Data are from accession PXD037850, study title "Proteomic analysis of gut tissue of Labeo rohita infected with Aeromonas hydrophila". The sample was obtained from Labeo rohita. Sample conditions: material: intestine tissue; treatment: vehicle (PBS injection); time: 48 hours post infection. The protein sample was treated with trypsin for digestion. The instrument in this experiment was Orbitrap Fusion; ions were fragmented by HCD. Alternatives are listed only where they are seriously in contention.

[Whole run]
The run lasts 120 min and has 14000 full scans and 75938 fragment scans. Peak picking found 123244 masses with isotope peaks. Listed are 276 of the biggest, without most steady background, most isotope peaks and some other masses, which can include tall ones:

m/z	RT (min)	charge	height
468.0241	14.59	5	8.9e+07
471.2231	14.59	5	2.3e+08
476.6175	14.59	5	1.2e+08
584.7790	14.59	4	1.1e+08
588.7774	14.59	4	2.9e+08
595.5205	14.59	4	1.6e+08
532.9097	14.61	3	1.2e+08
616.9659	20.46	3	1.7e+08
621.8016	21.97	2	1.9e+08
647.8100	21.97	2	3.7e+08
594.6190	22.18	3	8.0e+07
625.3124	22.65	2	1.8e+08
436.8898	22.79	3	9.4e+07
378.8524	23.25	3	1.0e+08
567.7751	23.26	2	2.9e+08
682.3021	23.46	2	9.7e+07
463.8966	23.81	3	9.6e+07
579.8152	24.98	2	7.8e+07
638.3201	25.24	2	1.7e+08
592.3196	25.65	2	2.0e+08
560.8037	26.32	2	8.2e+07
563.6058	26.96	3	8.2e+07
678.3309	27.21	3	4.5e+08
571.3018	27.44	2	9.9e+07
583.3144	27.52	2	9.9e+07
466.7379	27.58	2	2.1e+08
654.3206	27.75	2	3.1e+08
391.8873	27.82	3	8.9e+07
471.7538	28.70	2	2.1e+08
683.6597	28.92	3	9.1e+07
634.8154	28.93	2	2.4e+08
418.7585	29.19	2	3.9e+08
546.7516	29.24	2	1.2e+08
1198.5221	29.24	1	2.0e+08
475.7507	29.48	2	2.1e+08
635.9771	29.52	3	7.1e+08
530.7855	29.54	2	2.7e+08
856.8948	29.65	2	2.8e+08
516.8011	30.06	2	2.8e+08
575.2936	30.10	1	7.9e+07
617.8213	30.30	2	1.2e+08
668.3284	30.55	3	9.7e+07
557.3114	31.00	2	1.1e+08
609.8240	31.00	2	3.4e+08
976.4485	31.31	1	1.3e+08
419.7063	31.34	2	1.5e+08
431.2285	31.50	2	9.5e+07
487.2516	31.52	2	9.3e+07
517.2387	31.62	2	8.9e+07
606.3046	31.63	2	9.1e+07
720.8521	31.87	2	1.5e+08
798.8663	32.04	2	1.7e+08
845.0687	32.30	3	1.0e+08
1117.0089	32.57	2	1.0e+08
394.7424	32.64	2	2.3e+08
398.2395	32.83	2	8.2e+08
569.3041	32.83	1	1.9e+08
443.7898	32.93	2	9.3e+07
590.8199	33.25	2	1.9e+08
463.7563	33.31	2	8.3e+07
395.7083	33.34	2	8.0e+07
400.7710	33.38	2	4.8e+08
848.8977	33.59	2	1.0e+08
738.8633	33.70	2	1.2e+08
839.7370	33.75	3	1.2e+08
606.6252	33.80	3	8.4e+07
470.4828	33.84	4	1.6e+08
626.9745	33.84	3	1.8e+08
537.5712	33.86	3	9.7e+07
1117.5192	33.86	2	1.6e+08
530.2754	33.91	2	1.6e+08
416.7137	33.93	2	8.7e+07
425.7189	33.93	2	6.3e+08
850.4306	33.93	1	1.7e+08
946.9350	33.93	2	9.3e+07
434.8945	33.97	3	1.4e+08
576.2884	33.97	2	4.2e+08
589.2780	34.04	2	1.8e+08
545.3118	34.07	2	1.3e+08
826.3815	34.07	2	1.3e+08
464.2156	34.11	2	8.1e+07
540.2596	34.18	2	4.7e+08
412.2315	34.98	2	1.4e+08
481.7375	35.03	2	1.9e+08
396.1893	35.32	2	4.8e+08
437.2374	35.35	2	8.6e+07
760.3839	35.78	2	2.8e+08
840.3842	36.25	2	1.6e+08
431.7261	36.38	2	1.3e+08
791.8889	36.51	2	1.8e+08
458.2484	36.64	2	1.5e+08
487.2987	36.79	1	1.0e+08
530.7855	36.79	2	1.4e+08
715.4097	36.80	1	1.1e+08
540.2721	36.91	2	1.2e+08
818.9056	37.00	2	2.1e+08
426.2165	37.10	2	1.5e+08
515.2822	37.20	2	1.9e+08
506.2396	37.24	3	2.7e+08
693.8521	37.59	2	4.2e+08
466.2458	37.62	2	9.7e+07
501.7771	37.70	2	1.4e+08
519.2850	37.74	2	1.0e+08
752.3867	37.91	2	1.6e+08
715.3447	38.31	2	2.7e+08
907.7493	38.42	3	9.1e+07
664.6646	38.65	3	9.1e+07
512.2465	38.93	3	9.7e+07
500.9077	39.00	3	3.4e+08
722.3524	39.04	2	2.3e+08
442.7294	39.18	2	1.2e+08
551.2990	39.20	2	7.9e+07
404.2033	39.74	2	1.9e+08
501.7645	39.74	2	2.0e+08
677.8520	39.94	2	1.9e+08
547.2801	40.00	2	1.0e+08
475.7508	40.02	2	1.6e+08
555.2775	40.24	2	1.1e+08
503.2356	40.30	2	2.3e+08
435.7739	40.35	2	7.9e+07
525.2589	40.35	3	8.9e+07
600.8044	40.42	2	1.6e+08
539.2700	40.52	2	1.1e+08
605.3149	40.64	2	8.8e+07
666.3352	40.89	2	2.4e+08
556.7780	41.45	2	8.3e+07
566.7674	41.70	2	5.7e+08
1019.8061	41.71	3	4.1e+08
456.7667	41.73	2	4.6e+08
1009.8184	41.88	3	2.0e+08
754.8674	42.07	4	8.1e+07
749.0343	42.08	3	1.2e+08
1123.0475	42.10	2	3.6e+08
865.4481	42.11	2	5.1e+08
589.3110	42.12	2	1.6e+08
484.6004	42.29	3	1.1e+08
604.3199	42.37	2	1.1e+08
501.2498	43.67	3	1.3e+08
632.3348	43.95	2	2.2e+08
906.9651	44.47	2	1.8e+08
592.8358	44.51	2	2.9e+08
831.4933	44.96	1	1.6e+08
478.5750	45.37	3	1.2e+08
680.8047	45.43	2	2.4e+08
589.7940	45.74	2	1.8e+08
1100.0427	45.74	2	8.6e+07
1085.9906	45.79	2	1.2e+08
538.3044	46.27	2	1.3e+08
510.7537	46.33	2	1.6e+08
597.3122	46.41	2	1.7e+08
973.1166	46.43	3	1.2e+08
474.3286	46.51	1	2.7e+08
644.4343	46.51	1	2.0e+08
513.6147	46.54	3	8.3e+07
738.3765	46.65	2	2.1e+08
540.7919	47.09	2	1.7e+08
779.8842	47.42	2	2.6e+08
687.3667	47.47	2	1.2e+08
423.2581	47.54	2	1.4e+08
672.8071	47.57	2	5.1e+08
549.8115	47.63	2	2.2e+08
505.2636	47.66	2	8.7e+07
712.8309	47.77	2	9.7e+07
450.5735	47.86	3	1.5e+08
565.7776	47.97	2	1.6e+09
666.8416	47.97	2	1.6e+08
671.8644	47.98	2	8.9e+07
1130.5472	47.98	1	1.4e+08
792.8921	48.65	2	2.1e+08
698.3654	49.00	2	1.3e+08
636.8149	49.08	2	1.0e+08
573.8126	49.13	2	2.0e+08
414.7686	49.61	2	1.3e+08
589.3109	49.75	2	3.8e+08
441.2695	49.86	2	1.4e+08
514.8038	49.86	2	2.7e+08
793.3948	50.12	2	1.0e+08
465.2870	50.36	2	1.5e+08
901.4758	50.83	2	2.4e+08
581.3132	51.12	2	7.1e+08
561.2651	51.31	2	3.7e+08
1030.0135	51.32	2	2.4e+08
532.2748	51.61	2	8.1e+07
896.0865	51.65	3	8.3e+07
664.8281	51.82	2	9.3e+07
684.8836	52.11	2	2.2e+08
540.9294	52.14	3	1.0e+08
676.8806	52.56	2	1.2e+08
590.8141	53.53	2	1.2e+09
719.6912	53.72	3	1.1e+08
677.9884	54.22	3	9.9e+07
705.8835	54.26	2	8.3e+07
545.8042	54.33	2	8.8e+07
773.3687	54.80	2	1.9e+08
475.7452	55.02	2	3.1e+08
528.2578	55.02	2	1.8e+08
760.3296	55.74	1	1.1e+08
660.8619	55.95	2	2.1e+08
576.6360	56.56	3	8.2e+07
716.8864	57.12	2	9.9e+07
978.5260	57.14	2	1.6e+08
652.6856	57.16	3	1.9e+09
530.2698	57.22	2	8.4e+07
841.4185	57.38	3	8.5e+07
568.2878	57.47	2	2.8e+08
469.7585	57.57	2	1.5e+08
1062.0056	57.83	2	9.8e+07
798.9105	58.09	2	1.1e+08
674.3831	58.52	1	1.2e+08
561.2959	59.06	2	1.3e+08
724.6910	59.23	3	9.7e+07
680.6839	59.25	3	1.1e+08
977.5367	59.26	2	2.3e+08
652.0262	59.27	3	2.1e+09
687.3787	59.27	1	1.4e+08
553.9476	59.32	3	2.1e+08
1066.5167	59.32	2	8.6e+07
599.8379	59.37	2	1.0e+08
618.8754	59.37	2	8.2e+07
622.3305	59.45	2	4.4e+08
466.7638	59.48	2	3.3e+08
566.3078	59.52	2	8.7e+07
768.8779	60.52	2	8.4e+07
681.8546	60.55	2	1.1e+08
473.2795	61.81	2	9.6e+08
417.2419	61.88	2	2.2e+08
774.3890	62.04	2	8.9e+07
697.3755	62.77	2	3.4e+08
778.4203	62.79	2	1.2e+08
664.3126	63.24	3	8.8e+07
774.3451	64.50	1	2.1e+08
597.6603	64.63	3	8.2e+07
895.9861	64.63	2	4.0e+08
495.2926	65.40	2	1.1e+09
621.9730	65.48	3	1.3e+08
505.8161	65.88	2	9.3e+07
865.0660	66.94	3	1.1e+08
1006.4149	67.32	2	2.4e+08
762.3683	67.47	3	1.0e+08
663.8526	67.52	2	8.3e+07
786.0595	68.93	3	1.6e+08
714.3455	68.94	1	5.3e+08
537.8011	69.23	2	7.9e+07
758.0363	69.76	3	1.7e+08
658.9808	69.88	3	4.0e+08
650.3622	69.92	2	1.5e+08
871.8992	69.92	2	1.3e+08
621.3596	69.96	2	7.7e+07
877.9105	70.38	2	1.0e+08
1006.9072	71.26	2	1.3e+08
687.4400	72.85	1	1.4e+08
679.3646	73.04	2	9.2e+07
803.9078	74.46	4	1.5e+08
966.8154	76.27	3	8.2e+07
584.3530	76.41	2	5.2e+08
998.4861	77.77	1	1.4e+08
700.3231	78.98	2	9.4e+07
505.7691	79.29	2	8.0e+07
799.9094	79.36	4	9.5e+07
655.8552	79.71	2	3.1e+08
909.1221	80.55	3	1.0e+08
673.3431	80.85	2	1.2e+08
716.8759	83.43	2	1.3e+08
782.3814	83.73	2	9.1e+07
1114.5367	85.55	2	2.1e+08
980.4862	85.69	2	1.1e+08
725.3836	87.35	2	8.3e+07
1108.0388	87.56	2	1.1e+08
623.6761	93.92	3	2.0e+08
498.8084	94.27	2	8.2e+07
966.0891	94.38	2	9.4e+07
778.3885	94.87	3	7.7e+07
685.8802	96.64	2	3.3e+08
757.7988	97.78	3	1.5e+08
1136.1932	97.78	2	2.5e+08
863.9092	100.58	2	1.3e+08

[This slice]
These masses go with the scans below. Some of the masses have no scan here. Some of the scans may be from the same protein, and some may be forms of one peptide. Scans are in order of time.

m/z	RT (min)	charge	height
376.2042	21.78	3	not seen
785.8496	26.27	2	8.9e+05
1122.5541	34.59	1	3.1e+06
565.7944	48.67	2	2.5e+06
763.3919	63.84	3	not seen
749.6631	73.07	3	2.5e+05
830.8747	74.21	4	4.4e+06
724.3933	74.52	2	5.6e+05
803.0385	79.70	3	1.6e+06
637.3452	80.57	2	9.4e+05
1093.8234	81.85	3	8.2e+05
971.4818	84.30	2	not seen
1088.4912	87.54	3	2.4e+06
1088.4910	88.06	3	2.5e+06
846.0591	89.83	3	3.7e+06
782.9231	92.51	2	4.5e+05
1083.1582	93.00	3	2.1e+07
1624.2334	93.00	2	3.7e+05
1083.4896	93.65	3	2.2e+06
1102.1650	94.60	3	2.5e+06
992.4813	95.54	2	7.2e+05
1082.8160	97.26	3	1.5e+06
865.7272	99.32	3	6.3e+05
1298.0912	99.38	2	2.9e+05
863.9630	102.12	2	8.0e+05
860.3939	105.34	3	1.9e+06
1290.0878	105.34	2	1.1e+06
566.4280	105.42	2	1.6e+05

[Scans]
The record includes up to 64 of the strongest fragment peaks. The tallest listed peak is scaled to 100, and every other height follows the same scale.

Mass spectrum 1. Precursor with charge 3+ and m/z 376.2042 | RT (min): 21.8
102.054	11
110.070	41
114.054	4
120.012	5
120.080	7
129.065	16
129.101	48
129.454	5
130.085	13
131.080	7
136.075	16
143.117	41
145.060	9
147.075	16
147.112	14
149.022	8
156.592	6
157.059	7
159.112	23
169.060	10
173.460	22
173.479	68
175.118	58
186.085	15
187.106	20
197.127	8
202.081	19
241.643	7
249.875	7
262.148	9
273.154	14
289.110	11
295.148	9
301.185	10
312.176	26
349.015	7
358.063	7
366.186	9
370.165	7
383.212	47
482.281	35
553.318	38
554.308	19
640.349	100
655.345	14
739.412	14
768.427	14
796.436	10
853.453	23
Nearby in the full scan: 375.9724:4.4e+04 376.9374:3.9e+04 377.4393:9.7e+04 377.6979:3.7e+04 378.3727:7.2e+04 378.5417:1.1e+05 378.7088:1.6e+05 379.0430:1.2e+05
Annotation:
mz,ion
175.118,y1+
312.176,y2+
156.592,y2++
383.212,y3+
482.281,y4+
241.643,y4++
553.318,y5+
640.349,y6+
739.412,y7+
796.436,y8+
853.453,y9+
187.106,b2+
295.148,y2-NH3+
366.186,y3-NH3+
370.165,b5-H2O+
159.112,a2+
145.060,int. SG
202.081,int. SGG
289.110,int. SSGG
110.070,Imm-H
Shortlist:
1. VSSGGVSAVAHR	0.99

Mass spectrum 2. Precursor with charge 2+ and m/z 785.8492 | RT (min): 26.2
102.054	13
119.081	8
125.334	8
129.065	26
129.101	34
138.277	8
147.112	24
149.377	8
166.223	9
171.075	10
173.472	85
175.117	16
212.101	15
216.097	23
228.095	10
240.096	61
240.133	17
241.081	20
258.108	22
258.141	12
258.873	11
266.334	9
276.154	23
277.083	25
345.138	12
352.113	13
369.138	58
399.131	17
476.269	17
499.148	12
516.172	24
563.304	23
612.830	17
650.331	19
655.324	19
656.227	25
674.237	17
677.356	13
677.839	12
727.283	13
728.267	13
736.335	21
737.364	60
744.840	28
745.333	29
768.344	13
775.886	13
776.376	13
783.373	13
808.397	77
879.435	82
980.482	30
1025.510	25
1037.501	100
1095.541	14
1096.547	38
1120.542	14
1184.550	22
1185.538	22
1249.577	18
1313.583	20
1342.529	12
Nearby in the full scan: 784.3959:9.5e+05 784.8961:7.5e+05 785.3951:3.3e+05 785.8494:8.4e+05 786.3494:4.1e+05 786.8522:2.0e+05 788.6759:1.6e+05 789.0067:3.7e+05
Annotation:
mz,ion
147.112,y1+
276.154,y2+
476.269,y4+
563.304,y5+
650.331,y6+
737.364,y7+
808.397,y8+
879.435,y9+
980.482,y10+
1037.501,y11+
1184.550,y12+
1313.583,y13+
258.108,b2+
129.101,y1-H2O+
258.141,y2-H2O+
1120.542,y12-CH4SO+
1249.577,y13-CH4SO+
240.096,b2-H2O+
241.081,b2-NH3+
369.138,b3-H2O+
516.172,b4-H2O+
674.237,b6-H2O+
102.054,a1+
277.083,int. EM(ox)
Shortlist:
1. EQEM(ox)GTAASSSSLEK	0.99

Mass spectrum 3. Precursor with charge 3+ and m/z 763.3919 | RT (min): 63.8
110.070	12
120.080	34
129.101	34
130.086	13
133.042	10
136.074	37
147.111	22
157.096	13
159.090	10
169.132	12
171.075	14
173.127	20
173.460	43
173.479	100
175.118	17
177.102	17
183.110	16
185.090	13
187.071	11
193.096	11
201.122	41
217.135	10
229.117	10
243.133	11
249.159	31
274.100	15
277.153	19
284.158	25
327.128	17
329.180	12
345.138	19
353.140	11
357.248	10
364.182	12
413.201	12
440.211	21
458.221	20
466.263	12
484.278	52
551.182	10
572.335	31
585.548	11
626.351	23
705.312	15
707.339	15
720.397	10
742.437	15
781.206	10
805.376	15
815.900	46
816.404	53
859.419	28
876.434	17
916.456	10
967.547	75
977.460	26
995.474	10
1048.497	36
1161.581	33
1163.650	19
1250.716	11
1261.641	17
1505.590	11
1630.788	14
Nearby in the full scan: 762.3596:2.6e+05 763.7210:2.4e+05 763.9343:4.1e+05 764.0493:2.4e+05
Annotation:
mz,ion
147.111,y1+
466.263,y4+
805.376,y7+
977.460,y9+
1048.497,y10+
1161.581,y11+
1630.788,y16+
815.900,y16++
859.419,y17++
201.122,b2+
458.221,b5+
129.101,y1-H2O+
130.086,y1-NH3+
183.110,b2-H2O+
440.211,b5-H2O+
173.127,a2+
274.100,int. SEG
329.180,int. GALS
345.138,int. SEGA
413.201,int. LSPD
110.070,Imm-H
136.074,Imm-Y
816.404,y16++ iso1
Shortlist:
1. ISEGALSPDGTVLATASHDGYVK	0.90

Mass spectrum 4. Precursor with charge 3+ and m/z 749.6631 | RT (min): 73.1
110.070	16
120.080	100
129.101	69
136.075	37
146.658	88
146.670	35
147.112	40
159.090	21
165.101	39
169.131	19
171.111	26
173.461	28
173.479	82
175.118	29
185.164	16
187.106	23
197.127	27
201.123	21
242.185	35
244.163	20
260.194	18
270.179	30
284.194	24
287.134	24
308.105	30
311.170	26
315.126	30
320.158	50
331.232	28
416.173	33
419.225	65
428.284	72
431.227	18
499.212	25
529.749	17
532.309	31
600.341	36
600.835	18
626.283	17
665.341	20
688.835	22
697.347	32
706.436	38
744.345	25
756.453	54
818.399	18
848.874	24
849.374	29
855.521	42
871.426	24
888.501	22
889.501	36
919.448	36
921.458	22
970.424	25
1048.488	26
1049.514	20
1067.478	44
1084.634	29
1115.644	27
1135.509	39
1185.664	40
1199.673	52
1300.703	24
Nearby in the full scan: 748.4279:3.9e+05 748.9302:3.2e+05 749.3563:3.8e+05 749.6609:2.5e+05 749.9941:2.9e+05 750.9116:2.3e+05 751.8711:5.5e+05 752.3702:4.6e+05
Annotation:
mz,ion
175.118,y1+
818.399,y7+
919.448,y8+
1048.488,y9+
1135.509,y10+
848.874,y15++
970.424,y17++
308.105,b2+
744.345,y6-NH3+
120.080,Imm-F
159.090,Imm-W
849.374,y15++ iso1
Shortlist:
1. FC(cam)GWFDADLSETGEEEAKR	0.90

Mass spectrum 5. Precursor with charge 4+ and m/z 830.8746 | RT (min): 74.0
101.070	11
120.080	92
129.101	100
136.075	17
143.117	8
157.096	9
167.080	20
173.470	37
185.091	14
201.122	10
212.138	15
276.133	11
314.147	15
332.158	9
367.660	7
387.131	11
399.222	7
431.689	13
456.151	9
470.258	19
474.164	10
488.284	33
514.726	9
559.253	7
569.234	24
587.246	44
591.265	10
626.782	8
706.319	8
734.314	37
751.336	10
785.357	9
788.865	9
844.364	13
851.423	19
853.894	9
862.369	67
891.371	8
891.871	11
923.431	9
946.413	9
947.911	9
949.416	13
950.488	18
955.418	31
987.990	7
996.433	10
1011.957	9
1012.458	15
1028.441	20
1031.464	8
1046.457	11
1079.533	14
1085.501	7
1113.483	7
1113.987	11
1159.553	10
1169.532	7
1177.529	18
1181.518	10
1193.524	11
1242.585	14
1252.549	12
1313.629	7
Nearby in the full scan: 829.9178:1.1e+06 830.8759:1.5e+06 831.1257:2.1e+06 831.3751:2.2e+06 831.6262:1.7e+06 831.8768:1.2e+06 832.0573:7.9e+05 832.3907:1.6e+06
Annotation:
mz,ion
1181.518,y20++
387.131,b3+
474.164,b4+
587.246,b5+
734.314,b6+
862.369,b7+
1046.457,b9+
1193.524,b10+
129.101,y1-H2O+
456.151,b4-H2O+
569.234,b5-H2O+
844.364,b7-H2O+
1028.441,b9-H2O+
559.253,a5+
706.319,a6+
314.147,int. PSF-H2O
332.158,int. PSF
101.070,Imm-Q
120.080,Imm-F
Shortlist:
1. C(cam)PESLFQPSFLGMESC(cam)GIH(cam)ETTFNSIM(ox)K	0.20
2. C(cam)PESLFQPSFLGM(ox)ESC(cam)GIH(cam)ETTFNSIMK	0.10

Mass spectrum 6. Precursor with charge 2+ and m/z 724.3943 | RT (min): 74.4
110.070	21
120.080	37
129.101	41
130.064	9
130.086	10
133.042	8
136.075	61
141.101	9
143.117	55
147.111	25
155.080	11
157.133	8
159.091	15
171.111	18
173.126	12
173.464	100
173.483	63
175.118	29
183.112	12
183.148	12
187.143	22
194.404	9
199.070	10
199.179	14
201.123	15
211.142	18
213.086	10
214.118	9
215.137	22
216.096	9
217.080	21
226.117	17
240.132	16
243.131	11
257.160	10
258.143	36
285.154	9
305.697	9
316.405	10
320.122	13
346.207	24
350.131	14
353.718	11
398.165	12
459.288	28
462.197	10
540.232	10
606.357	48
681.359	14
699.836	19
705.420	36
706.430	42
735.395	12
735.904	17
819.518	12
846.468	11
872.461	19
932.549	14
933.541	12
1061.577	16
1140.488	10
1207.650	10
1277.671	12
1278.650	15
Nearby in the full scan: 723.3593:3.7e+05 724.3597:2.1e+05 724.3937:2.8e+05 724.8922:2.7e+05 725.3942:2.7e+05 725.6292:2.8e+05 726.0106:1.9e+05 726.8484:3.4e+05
Annotation:
mz,ion
147.111,y1+
346.207,y3+
459.288,y4+
606.357,y5+
705.420,y6+
932.549,y8+
1277.671,y11+
171.111,b2+
258.143,b3+
129.101,y1-H2O+
130.086,y1-NH3+
257.160,y2-H2O+
240.132,b3-H2O+
143.117,a2+
120.080,Imm-F
Shortlist:
1. GLSEENLVFLAQK	0.99

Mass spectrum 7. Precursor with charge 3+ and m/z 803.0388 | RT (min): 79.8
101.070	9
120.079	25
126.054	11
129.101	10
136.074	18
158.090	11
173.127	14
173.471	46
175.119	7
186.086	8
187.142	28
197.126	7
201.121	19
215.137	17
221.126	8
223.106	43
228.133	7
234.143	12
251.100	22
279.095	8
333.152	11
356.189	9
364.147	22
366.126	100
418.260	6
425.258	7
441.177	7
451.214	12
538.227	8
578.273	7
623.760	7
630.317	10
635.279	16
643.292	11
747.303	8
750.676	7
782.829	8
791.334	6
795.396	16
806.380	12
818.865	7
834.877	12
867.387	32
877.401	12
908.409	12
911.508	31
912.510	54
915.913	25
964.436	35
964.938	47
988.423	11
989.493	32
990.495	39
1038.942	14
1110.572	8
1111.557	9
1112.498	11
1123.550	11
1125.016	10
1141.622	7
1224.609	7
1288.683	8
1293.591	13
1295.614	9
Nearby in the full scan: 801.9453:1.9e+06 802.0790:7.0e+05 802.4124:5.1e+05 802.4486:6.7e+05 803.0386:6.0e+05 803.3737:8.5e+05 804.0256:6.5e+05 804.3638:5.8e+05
Annotation:
mz,ion
234.143,y2+
418.260,y4+
1293.591,y11+
818.865,y14++
867.387,y15++
915.913,y16++
964.436,y17++
251.100,b2+
366.126,b3+
129.101,y1-H2O+
201.121,y4-NH3++
223.106,a2+
441.177,int. PPMD
538.227,int. PPPMD
635.279,int. PPPPMD
120.079,Imm-F
136.074,Imm-Y
964.938,y17++ iso1
Shortlist:
1. SYDIPPPPMDPDHDFYTAISK with an M+1 precursor	0.90

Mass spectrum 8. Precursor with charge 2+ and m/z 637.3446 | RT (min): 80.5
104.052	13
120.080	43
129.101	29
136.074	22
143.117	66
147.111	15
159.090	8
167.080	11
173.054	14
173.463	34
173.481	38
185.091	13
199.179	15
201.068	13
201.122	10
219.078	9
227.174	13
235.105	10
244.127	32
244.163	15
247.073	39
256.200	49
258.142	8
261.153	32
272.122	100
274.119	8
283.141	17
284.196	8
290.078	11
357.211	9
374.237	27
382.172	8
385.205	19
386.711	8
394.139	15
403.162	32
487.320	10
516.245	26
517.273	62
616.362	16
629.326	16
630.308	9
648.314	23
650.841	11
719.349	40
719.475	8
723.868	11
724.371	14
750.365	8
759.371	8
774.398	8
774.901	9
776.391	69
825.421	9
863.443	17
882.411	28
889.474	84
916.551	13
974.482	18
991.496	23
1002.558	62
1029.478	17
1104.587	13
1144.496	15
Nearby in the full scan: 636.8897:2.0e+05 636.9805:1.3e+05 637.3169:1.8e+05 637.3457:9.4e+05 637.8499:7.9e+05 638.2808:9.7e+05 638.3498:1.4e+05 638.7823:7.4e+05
Annotation:
mz,ion
147.111,y1+
261.153,y2+
374.237,y3+
487.320,y4+
616.362,y5+
776.391,y6+
889.474,y7+
1002.558,y8+
173.054,b2+
272.122,b3+
385.205,b4+
129.101,y1-H2O+
357.211,y3-NH3+
759.371,y6-NH3+
244.127,a3+
403.162,int. LC(cam)E
516.245,int. ILC(cam)E
Shortlist:
1. DGVILC(cam)ELINK	0.99
Likely interfering peptide: MDFYAMPSWK/2 at m/z 638.28, with b2+ 247.073, b3+ 394.139, y4+ 517.273, y5+ 648.314, y6+ 719.349, y7+ 882.411, y8+ 1029.478, y9+ 1144.496

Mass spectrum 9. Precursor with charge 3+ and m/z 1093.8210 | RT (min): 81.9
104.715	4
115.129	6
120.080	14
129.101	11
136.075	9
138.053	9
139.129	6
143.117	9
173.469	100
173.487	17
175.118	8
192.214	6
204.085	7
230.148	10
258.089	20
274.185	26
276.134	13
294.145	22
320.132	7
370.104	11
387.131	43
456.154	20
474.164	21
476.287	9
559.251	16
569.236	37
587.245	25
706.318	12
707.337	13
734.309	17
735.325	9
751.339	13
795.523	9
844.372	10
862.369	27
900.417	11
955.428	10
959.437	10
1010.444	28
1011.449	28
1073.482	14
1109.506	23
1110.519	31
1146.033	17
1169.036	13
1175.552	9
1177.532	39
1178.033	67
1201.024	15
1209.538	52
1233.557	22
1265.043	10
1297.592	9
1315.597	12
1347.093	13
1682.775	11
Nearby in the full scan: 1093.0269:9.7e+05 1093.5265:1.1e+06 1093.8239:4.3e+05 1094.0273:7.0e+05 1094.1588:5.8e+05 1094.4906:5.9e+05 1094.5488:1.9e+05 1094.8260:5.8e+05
Annotation:
mz,ion
294.145,y2+
1209.538,y21++
1347.093,y23++
258.089,b2+
387.131,b3+
474.164,b4+
587.245,b5+
734.309,b6+
862.369,b7+
959.437,b8+
129.101,y1-H2O+
230.148,y2-CH4SO+
276.134,y2-H2O+
1177.532,y21-CH4SO++
1201.024,y21-NH3++
1265.043,y22-NH3++
456.154,b4-H2O+
569.236,b5-H2O+
844.372,b7-H2O+
559.251,a5+
706.318,a6+
120.080,Imm-F
1178.033,y21-CH4SO++ iso1
Shortlist:
1. C(cam)PESLFQPSFLGM(ox)ESC(cam)GIHETTFNSIM(ox)K	0.90

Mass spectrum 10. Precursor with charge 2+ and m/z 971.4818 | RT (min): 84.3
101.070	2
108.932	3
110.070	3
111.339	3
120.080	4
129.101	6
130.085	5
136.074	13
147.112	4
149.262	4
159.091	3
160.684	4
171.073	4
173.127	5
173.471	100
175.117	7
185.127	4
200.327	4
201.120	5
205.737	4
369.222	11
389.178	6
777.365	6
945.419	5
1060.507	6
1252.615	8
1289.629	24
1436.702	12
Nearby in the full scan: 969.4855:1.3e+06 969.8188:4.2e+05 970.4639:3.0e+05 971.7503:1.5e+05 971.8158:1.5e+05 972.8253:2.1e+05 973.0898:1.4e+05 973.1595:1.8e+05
Annotation: none
Shortlist: none found

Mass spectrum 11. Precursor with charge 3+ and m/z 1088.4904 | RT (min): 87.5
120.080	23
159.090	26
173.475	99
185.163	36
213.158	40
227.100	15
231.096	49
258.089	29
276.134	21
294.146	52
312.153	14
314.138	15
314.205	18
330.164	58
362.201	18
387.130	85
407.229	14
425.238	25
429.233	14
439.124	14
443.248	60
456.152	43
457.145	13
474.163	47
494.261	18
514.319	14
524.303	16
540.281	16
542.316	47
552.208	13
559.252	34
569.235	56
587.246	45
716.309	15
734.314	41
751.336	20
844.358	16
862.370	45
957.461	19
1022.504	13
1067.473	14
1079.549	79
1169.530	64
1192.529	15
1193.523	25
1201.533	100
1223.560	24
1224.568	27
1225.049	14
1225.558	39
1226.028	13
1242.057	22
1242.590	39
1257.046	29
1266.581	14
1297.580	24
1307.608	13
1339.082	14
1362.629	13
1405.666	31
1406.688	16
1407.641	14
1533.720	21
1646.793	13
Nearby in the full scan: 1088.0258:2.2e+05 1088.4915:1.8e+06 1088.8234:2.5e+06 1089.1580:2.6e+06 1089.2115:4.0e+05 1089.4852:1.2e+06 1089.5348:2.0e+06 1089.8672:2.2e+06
Against scan 9, this peptide measures about 15.99 Da lighter. The peaks in common include scan 9's b2+, b3+, b4+, b5+, b6+, b7+ and y2+. Shifted by that mass, divided by the ion's charge: scan 9's y21++ to 1201.533.
Annotation:
mz,ion
294.146,y2+
407.229,y3+
494.261,y4+
957.461,y8+
1223.560,y10+
1201.533,y21++
258.089,b2+
387.130,b3+
474.163,b4+
587.246,b5+
734.314,b6+
862.370,b7+
1193.523,b10+
276.134,y2-H2O+
1022.504,y9-CH4SO+
1169.530,y21-CH4SO++
1192.529,y21-H2O++
1257.046,y22-NH3++
456.152,b4-H2O+
569.235,b5-H2O+
716.309,b6-H2O+
844.358,b7-H2O+
559.252,a5+
312.153,int. ESL-H2O
330.164,int. ESL
120.080,Imm-F
1224.568,y10+ iso1
Shortlist:
1. C(cam)PESLFQPSFLGMESC(cam)GIHETTFNSIM(ox)K	0.90

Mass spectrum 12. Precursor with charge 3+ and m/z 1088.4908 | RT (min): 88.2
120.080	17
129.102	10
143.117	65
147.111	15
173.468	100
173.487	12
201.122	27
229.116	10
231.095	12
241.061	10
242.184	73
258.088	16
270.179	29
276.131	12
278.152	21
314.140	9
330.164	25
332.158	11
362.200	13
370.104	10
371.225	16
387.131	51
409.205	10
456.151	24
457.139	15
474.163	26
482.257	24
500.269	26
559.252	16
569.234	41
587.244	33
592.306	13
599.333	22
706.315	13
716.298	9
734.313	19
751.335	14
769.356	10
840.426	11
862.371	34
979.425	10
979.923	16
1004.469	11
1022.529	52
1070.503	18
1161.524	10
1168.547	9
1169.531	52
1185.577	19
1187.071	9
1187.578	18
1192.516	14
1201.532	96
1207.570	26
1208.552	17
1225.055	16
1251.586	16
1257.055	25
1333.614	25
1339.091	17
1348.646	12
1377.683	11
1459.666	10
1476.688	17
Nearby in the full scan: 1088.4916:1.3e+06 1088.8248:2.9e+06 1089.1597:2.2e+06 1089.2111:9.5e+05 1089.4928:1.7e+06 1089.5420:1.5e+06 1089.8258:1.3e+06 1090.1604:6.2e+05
The same precursor as scan 11. A modification may sit on another residue here, which would move the fragments between the two sites. The peaks in common include scan 11's b2+, b3+, b4+, b5+, b6+, b7+ and y21++.
Annotation:
mz,ion
147.111,y1+
278.152,y2+
592.306,y5+
840.426,y7+
1070.503,y9+
1207.570,y10+
1377.683,y12+
769.356,y13++
979.425,y17++
1201.532,y21++
1339.091,y23++
258.088,b2+
387.131,b3+
474.163,b4+
587.244,b5+
734.313,b6+
862.371,b7+
129.102,y1-H2O+
1169.531,y21-CH4SO++
1192.516,y21-H2O++
1257.055,y22-NH3++
456.151,b4-H2O+
569.234,b5-H2O+
716.298,b6-H2O+
559.252,a5+
706.315,a6+
330.164,int. ESL
332.158,int. PSF
120.080,Imm-F
979.923,y17++ iso1
Shortlist:
1. C(cam)PESLFQPSFLGM(ox)ESC(cam)GIHETTFNSIMK	0.99

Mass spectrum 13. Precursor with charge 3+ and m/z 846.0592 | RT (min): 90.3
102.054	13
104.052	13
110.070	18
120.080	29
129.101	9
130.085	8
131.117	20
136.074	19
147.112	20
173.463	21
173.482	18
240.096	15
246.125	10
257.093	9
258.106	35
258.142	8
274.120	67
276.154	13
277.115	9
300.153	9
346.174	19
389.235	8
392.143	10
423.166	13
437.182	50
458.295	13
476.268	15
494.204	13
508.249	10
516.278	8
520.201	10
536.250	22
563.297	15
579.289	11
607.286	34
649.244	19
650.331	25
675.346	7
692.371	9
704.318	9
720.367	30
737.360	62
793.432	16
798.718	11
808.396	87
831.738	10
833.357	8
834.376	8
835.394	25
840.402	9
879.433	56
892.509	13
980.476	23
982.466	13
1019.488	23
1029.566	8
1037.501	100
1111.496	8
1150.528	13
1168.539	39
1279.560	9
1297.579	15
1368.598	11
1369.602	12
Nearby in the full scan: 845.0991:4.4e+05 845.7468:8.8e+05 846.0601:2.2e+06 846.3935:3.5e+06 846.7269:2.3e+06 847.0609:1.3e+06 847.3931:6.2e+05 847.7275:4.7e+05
Against scan 2, this peptide measures about 965.47 Da heavier. Shared peaks include scan 2's y4+, y5+, y6+, y7+, y8+, y9+, y10+ and y11+.
Annotation:
mz,ion
147.112,y1+
276.154,y2+
389.235,y3+
476.268,y4+
563.297,y5+
650.331,y6+
737.360,y7+
808.396,y8+
879.433,y9+
980.476,y10+
1037.501,y11+
1168.539,y12+
1297.579,y13+
274.120,b2+
437.182,b3+
536.250,b4+
607.286,b5+
720.367,b6+
835.394,b7+
982.466,b8+
1111.496,b9+
1368.598,b11+
129.101,y1-H2O+
130.085,y1-NH3+
258.142,y2-H2O+
1019.488,y11-H2O+
1150.528,y12-H2O+
1279.560,y13-H2O+
704.318,y14-H2O++
246.125,a2+
579.289,a5+
692.371,a6+
240.096,int. EQ-H2O
258.106,int. EQ
277.115,int. FE
300.153,int. ALD
392.143,int. DFE
423.166,int. C(cam)YV
494.204,int. C(cam)YVA
520.201,int. DFEQ
102.054,Imm-E
104.052,Imm-M
120.080,Imm-F
136.074,Imm-Y
1369.602,b11+ iso1
Shortlist:
1. LC(cam)YVALDFEQEMGTAASSSSLEK	0.99

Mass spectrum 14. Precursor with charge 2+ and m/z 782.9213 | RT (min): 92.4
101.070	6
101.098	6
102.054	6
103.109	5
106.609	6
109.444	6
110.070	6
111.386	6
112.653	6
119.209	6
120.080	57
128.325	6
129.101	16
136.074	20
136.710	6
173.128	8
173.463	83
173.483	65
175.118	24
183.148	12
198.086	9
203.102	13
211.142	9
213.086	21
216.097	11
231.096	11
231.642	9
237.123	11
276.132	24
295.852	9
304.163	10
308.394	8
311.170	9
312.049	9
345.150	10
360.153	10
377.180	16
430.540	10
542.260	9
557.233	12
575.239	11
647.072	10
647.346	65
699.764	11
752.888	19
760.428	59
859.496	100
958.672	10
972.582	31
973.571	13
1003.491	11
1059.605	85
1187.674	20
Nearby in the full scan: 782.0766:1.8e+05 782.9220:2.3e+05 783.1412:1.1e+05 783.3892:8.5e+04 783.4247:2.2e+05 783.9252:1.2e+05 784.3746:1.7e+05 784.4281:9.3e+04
Annotation:
mz,ion
175.118,y1+
304.163,y2+
647.346,y5+
760.428,y6+
859.496,y7+
972.582,y8+
1059.605,y9+
1187.674,y10+
231.096,b2+
213.086,b2-H2O+
360.153,b3-H2O+
575.239,b5-H2O+
102.054,a1+
203.102,a2+
183.148,int. LP-CO
198.086,int. QS-H2O
211.142,int. LP
216.097,int. QS
276.132,int. FQ
377.180,int. TFQ
101.070,Imm-Q
120.080,Imm-F
Shortlist:
1. ETFQSIVLPVFER	0.99

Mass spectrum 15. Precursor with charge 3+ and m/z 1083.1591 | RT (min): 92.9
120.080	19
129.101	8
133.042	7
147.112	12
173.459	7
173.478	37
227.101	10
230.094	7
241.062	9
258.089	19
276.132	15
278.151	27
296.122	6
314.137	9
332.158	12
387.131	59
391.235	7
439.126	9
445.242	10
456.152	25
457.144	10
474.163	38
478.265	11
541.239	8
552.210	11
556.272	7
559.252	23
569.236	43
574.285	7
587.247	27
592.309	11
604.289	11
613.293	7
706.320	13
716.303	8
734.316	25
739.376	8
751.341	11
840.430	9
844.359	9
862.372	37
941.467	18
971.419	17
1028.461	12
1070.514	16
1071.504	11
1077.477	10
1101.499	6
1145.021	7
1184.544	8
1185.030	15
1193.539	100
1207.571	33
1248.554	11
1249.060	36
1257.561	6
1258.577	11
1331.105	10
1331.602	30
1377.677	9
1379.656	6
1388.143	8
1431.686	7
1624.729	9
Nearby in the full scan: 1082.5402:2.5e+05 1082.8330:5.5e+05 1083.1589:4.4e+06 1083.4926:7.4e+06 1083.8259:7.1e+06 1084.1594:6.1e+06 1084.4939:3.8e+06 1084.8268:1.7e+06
Compared with scan 11, this peptide measures about 15.99 Da lighter. Shared peaks include that scan's b2+, b3+, b4+, b5+, b6+ and b7+. Shifted by that mass: scan 11's y2+ to 278.151, y3+ to 391.235, y4+ to 478.265, y8+ to 941.467, y10+ to 1207.571.
Annotation:
mz,ion
147.112,y1+
278.151,y2+
391.235,y3+
478.265,y4+
592.309,y5+
739.376,y6+
840.430,y7+
941.467,y8+
1070.514,y9+
1207.571,y10+
604.289,y10++
1377.677,y12+
1624.729,y14+
971.419,y17++
1101.499,y19++
1145.021,y20++
1257.561,y22++
1331.105,y23++
258.089,b2+
387.131,b3+
474.163,b4+
587.247,b5+
734.316,b6+
862.372,b7+
129.101,y1-H2O+
1184.544,y21-H2O++
1185.030,y21-NH3++
1248.554,y22-H2O++
1249.060,y22-NH3++
456.152,b4-H2O+
569.236,b5-H2O+
716.303,b6-H2O+
844.359,b7-H2O+
133.042,a1+
230.094,a2+
559.252,a5+
706.320,a6+
1077.477,precursor-NH3+++
227.101,int. PE
276.132,int. FQ
332.158,int. PSF
445.242,int. PSFL
574.285,int. PESLF
120.080,Imm-F
1331.602,y23++ iso1
Shortlist:
1. C(cam)PESLFQPSFLGMESC(cam)GIHETTFNSIMK	0.98

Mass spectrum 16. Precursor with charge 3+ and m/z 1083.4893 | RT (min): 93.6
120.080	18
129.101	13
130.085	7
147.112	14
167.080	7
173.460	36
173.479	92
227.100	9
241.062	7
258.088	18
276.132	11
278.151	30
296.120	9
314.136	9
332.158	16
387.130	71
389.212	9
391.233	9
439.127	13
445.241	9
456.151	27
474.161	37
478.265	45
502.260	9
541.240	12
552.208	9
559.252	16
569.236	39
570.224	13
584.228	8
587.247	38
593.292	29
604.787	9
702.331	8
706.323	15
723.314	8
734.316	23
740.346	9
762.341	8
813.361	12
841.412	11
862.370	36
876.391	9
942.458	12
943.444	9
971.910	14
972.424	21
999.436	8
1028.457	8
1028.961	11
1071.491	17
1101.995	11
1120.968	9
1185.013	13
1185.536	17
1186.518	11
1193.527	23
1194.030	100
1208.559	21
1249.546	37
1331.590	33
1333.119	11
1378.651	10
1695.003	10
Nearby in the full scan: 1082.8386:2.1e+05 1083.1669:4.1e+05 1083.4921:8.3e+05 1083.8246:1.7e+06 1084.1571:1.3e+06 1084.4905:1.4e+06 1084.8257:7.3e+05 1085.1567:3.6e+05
Compared with scan 15, the neutral mass is about 0.99 Da heavier. The peaks in common include that scan's b4+, b5+, b6+, b7+, y1+, y2+, y3+ and y4+. Moved by the same mass: scan 15's y5+ to 593.292, y7+ to 841.412, y8+ to 942.458, y9+ to 1071.491, y10+ to 1208.559.
Annotation:
mz,ion
147.112,y1+
278.151,y2+
391.233,y3+
478.265,y4+
593.292,y5+
740.346,y6+
841.412,y7+
942.458,y8+
1071.491,y9+
1208.559,y10+
604.787,y10++
1378.651,y12+
813.361,y14++
971.910,y17++
1028.457,y18++
1101.995,y19++
1194.030,y21++
1331.590,y23++
258.088,b2+
387.130,b3+
474.161,b4+
587.247,b5+
734.316,b6+
862.370,b7+
1193.527,b10+
129.101,y1-H2O+
130.085,y1-NH3+
1185.013,y21-H2O++
1185.536,y21-NH3++
1249.546,y22-NH3++
456.151,b4-H2O+
569.236,b5-H2O+
559.252,a5+
706.323,a6+
227.100,int. PE
276.132,int. FQ
332.158,int. PSF
389.212,int. LFQ
445.241,int. PSFL
502.260,int. PSFLG
120.080,Imm-F
1028.961,y18++ iso1
Shortlist:
1. C(cam)PESLFQPSFLGMESC(cam)GIHETTFN(deam)SIMK	0.99

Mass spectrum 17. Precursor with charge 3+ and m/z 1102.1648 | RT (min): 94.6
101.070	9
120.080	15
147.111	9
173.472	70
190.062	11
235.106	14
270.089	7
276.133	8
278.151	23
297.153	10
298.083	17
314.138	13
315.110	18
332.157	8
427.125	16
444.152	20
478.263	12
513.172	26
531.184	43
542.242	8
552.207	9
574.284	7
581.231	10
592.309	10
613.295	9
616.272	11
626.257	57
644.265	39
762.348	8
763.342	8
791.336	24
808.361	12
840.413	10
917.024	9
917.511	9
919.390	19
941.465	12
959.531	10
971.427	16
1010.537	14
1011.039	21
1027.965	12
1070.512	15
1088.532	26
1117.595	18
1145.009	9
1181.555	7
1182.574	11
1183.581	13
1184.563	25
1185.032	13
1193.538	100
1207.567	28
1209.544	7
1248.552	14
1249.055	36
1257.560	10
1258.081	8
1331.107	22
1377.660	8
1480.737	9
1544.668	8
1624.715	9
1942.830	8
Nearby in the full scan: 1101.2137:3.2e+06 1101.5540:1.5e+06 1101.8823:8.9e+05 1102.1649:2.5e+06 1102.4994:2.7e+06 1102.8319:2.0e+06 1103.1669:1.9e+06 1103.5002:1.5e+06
Relative to scan 15, the neutral mass is about 57.02 Da heavier. Recurring here: scan 15's y9+, y10+, y12+, y14+, y17++, y20++, y22++ and y23++. Shifted by that mass: that scan's b2+ to 315.110, b3+ to 444.152, b4+ to 531.184, b5+ to 644.265, b6+ to 791.336.
Annotation:
mz,ion
147.111,y1+
278.151,y2+
478.263,y4+
592.309,y5+
840.413,y7+
941.465,y8+
1070.512,y9+
1207.567,y10+
1377.660,y12+
1624.715,y14+
971.427,y17++
1027.965,y18++
1145.009,y20++
1193.538,y21++
1257.560,y22++
1331.107,y23++
315.110,b2+
444.152,b3+
531.184,b4+
644.265,b5+
791.336,b6+
919.390,b7+
1185.032,y21-NH3++
1248.552,y22-H2O++
1249.055,y22-NH3++
513.172,b4-H2O+
626.257,b5-H2O+
190.062,a1+
616.272,a5+
763.342,a6+
235.106,int. SF
276.133,int. FQ
332.157,int. PSF
574.284,int. PESLF
101.070,Imm-Q
120.080,Imm-F
Shortlist:
1. (cam)-C(cam)PESLFQPSFLGMESC(cam)GIHETTFNSIMK	0.75

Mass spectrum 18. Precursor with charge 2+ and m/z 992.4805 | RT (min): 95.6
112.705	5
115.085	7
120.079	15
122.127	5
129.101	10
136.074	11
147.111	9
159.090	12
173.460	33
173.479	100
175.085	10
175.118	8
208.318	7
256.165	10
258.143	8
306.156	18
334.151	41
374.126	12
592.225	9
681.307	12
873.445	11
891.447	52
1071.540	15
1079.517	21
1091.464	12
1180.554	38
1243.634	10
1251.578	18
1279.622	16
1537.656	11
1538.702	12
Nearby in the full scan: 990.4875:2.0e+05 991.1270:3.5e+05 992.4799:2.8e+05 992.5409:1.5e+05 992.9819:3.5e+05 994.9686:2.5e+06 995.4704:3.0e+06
Annotation:
mz,ion
147.111,y1+
681.307,y6+
891.447,y8+
1079.517,y10+
1180.554,y11+
1279.622,y12+
334.151,b2+
129.101,y1-H2O+
258.143,y2-NH3+
873.445,y8-H2O+
306.156,a2+
120.079,Imm-F
159.090,Imm-W
Shortlist:
1. FWIEEVTGMPIGDSFQK	0.90

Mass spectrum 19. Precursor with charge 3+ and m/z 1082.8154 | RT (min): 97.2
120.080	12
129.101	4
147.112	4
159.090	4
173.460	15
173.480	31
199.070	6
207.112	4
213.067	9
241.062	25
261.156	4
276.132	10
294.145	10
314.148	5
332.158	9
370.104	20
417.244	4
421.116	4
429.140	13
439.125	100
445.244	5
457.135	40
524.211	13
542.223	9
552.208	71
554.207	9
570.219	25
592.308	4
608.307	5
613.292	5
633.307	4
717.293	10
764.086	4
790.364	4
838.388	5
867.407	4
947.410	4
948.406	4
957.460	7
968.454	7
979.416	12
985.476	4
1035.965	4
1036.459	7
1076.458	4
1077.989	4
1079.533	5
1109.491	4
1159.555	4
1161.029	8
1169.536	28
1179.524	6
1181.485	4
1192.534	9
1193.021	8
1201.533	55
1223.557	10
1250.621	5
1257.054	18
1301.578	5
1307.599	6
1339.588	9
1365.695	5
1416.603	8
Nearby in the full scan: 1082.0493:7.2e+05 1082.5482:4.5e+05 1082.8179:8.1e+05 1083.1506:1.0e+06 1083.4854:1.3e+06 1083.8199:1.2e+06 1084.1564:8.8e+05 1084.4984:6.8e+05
Against scan 11, the neutral mass is about 17.03 Da lighter. Recurring here: that scan's y2+, y8+, y10+ and y21++. Moved by the same mass: scan 11's b2+ to 241.062, b3+ to 370.104, b4+ to 457.135, b5+ to 570.219, b6+ to 717.293.
Annotation:
mz,ion
147.112,y1+
294.145,y2+
608.307,y5+
957.460,y8+
1223.557,y10+
979.416,y17++
1035.965,y18++
1109.491,y19++
1201.533,y21++
241.062,b2+
370.104,b3+
457.135,b4+
570.219,b5+
717.293,b6+
129.101,y1-H2O+
1169.536,y21-CH4SO++
1192.534,y21-H2O++
1193.021,y21-NH3++
1257.054,y22-NH3++
439.125,b4-H2O+
552.208,b5-H2O+
213.067,a2+
429.140,a4+
542.223,a5+
261.156,int. LF
276.132,int. FQ
314.148,int. PSF-H2O
332.158,int. PSF
445.244,int. PSFL
120.080,Imm-F
1036.459,y18++ iso1
Shortlist:
1. C(pyrocam)PESLFQPSFLGMESC(cam)GIHETTFNSIM(ox)K	0.75

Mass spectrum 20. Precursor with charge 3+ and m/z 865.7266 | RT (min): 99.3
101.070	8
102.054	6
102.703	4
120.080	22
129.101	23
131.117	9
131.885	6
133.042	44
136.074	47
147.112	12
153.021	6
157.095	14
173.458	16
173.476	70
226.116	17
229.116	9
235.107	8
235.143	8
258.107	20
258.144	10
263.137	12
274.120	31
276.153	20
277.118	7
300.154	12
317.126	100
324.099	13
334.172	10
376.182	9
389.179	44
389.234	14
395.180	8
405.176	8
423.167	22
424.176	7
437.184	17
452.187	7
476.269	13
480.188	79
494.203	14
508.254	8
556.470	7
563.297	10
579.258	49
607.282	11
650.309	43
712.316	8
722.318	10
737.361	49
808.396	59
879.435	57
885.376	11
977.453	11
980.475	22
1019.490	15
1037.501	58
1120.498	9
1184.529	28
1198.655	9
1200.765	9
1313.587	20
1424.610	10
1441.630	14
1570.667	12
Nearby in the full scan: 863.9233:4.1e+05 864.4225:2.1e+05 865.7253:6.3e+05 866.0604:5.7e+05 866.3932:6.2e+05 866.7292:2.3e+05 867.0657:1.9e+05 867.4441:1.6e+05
Against scan 13, the neutral mass is about 59.00 Da heavier. Shared peaks include that scan's y3+, y4+, y5+, y7+, y8+, y9+, y10+ and y11+.
Annotation:
mz,ion
147.112,y1+
276.153,y2+
389.234,y3+
476.269,y4+
563.297,y5+
737.361,y7+
808.396,y8+
879.435,y9+
980.475,y10+
1037.501,y11+
1184.529,y12+
1313.587,y13+
1441.630,y14+
1570.667,y15+
157.095,b1+
317.126,b2+
480.188,b3+
579.258,b4+
258.144,y2-H2O+
1019.490,y11-H2O+
1424.610,y14-NH3+
712.316,y14-H2O++
129.101,a1+
452.187,a3+
229.116,int. LD
235.143,int. YV-CO
258.107,int. EQ
263.137,int. YV
277.118,int. FE
300.154,int. ALD
324.099,int. C(cam)Y
334.172,int. YVA
376.182,int. LDF
405.176,int. FEQ
423.167,int. C(cam)YV
494.203,int. C(cam)YVA
101.070,Imm-Q
102.054,Imm-E
120.080,Imm-F
133.042,Imm-C(cam)
136.074,Imm-Y
Shortlist:
1. (carb)-LC(cam)YVALDFEQEM(ox)GTAASSSSLEK	0.85

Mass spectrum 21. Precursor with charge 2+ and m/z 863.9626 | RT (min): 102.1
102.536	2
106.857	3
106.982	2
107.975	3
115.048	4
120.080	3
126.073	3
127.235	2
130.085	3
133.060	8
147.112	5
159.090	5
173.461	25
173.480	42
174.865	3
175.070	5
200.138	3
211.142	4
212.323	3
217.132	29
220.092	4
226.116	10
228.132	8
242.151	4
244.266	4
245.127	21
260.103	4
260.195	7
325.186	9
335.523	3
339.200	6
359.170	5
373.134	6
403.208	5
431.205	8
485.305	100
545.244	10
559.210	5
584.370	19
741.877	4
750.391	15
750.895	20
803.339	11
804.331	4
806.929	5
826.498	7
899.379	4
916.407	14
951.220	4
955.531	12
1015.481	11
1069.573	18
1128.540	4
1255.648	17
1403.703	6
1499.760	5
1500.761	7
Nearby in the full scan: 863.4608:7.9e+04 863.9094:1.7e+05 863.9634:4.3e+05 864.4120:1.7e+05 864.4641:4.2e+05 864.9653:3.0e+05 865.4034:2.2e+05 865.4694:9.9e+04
Annotation:
mz,ion
147.112,y1+
260.195,y2+
485.305,y4+
584.370,y5+
826.498,y7+
955.531,y8+
1069.573,y9+
1255.648,y10+
1499.760,y12+
750.391,y12++
806.929,y13++
115.048,b1+
228.132,b2+
325.186,b3+
130.085,y1-NH3+
741.877,y12-NH3++
200.138,a2+
211.142,int. LP
217.132,int. PF-CO
226.116,int. PQ
245.127,int. PF
339.200,int. PQI
373.134,int. NEE
431.205,int. PFW
545.244,int. PFWN
559.210,int. WNEE
120.080,Imm-F
159.090,Imm-W
750.895,y12++ iso1
1500.761,y12+ iso1
Shortlist:
1. (carb)-ALPFWNEEIVPQIK	0.85

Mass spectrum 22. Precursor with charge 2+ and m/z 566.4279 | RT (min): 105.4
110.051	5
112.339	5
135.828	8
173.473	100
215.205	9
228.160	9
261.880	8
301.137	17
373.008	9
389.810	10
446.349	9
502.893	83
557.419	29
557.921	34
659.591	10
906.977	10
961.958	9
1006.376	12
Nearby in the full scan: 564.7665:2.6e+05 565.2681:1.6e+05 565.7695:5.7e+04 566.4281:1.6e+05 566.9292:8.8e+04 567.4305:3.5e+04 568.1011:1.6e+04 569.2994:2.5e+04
Annotation: none
Shortlist: unknown

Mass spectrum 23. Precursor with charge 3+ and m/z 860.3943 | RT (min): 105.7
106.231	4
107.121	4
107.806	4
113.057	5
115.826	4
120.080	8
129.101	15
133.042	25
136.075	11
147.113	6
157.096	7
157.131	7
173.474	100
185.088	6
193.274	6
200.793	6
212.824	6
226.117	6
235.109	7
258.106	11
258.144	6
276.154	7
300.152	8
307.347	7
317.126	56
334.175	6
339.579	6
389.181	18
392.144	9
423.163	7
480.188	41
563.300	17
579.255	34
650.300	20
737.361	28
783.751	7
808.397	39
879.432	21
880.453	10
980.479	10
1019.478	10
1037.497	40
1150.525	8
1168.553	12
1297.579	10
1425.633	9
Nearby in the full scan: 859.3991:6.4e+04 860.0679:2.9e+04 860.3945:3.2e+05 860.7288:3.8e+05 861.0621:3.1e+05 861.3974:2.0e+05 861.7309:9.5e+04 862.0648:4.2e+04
Relative to scan 20, this peptide measures about 16.00 Da lighter. Recurring here: scan 20's y1+, y2+, y5+, y7+, y8+, y9+, y10+ and y11+. Shifted by that mass: that scan's y12+ to 1168.553, y13+ to 1297.579, y14+ to 1425.633.
Annotation:
mz,ion
147.113,y1+
276.154,y2+
563.300,y5+
737.361,y7+
808.397,y8+
879.432,y9+
980.479,y10+
1037.497,y11+
1168.553,y12+
1297.579,y13+
1425.633,y14+
157.096,b1+
317.126,b2+
480.188,b3+
579.255,b4+
650.300,b5+
258.144,y2-H2O+
1019.478,y11-H2O+
1150.525,y12-H2O+
129.101,a1+
258.106,int. EQ
300.152,int. ALD
334.175,int. YVA
392.144,int. DFE
423.163,int. C(cam)YV
120.080,Imm-F
133.042,Imm-C(cam)
136.075,Imm-Y
Shortlist:
1. (carb)-LC(cam)YVALDFEQEMGTAASSSSLEK	0.90

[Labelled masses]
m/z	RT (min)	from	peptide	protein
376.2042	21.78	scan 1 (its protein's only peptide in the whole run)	VSSGGVSAVAHR	Glycerophosphodiester phosphodiesterase 1 (A0ABQ8LKX0) (rests on one peptide)
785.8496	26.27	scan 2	EQEM(ox)GTAASSSSLEK	Actin, cytoplasmic 1 (A0ABQ8MTE9)
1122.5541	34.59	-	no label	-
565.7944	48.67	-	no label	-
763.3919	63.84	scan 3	ISEGALSPDGTVLATASHDGYVK	Enhancer of mRNA-decapping protein 4 (A0A498MLW3)
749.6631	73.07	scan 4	FC(cam)GWFDADLSETGEEEAKR	Phosphoglycerate mutase (A0ABQ8MZG6)
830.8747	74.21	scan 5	C(cam)PESLFQPSFLGMESC(cam)GIH(cam)ETTFNSIM(ox)K (only a guess)	Actin, cytoplasmic 1 (A0ABQ8MTE9), if the peptide is right
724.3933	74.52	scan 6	GLSEENLVFLAQK	Signal transducer and activator of transcription (A0ABQ8MU64)
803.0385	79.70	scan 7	SYDIPPPPMDPDHDFYTAISK with an M+1 precursor	Phosphoglycerate mutase (A0ABQ8MZG6)
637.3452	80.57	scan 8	DGVILC(cam)ELINK	Calponin (A0ABQ8LDW3)
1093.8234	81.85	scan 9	C(cam)PESLFQPSFLGM(ox)ESC(cam)GIHETTFNSIM(ox)K	Actin, cytoplasmic 1 (A0ABQ8MTE9)
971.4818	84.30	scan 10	no label	-
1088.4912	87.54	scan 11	C(cam)PESLFQPSFLGMESC(cam)GIHETTFNSIM(ox)K	Actin, cytoplasmic 1 (A0ABQ8MTE9)
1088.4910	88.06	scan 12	C(cam)PESLFQPSFLGM(ox)ESC(cam)GIHETTFNSIMK	Actin, cytoplasmic 1 (A0ABQ8MTE9)
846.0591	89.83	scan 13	LC(cam)YVALDFEQEMGTAASSSSLEK	Actin, cytoplasmic 1 (A0ABQ8MTE9)
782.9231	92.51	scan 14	ETFQSIVLPVFER	Enhancer of mRNA-decapping protein 4 (A0A498MLW3)
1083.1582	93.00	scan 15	C(cam)PESLFQPSFLGMESC(cam)GIHETTFNSIMK	Actin, cytoplasmic 1 (A0ABQ8MTE9)
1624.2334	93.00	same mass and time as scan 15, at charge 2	C(cam)PESLFQPSFLGMESC(cam)GIHETTFNSIMK	Actin, cytoplasmic 1 (A0ABQ8MTE9)
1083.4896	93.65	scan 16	C(cam)PESLFQPSFLGMESC(cam)GIHETTFN(deam)SIMK	Actin, cytoplasmic 1 (A0ABQ8MTE9)
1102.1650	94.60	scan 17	(cam)-C(cam)PESLFQPSFLGMESC(cam)GIHETTFNSIMK (uncertain)	Actin, cytoplasmic 1 (A0ABQ8MTE9), if the peptide is right
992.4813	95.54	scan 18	FWIEEVTGMPIGDSFQK	Calponin (A0ABQ8LDW3)
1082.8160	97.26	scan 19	C(pyrocam)PESLFQPSFLGMESC(cam)GIHETTFNSIM(ox)K (uncertain)	Actin, cytoplasmic 1 (A0ABQ8MTE9), if the peptide is right
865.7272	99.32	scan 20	(carb)-LC(cam)YVALDFEQEM(ox)GTAASSSSLEK	Actin, cytoplasmic 1 (A0ABQ8MTE9)
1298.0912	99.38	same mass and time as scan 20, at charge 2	(carb)-LC(cam)YVALDFEQEM(ox)GTAASSSSLEK	Actin, cytoplasmic 1 (A0ABQ8MTE9)
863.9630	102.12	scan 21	(carb)-ALPFWNEEIVPQIK	Phosphoglycerate mutase (A0ABQ8MZG6)
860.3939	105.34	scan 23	(carb)-LC(cam)YVALDFEQEMGTAASSSSLEK	Actin, cytoplasmic 1 (A0ABQ8MTE9)
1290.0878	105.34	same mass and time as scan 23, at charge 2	(carb)-LC(cam)YVALDFEQEMGTAASSSSLEK	Actin, cytoplasmic 1 (A0ABQ8MTE9)
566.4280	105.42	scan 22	no label	-

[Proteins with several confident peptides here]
- Scans 2, 9, 11, 12, 13, 15, 16, 20 and 23: 3 peptides of Actin, cytoplasmic 1 (H4Q32_009896, A0ABQ8MTE9). These scans cover residues 270-292 and 311-338 of its 429 residues. Scans 5, 17 and 19 may belong here too.
- Scans 3 and 14: 2 peptides of Enhancer of mRNA-decapping protein 4 (ROHU_026349, A0A498MLW3). These scans cover residues 295-317 and 1103-1115 of its 1518 residues.
- Scans 4, 7 and 21: 3 peptides of Phosphoglycerate mutase (H4Q32_004745, A0ABQ8MZG6). These scans cover residues 107-125, 203-223 and 248-261 of its 339 residues.
- Scans 8 and 18: 2 peptides of Calponin (H4Q32_020028, A0ABQ8LDW3). These scans cover residues 32-48 and 52-62 of its 327 residues.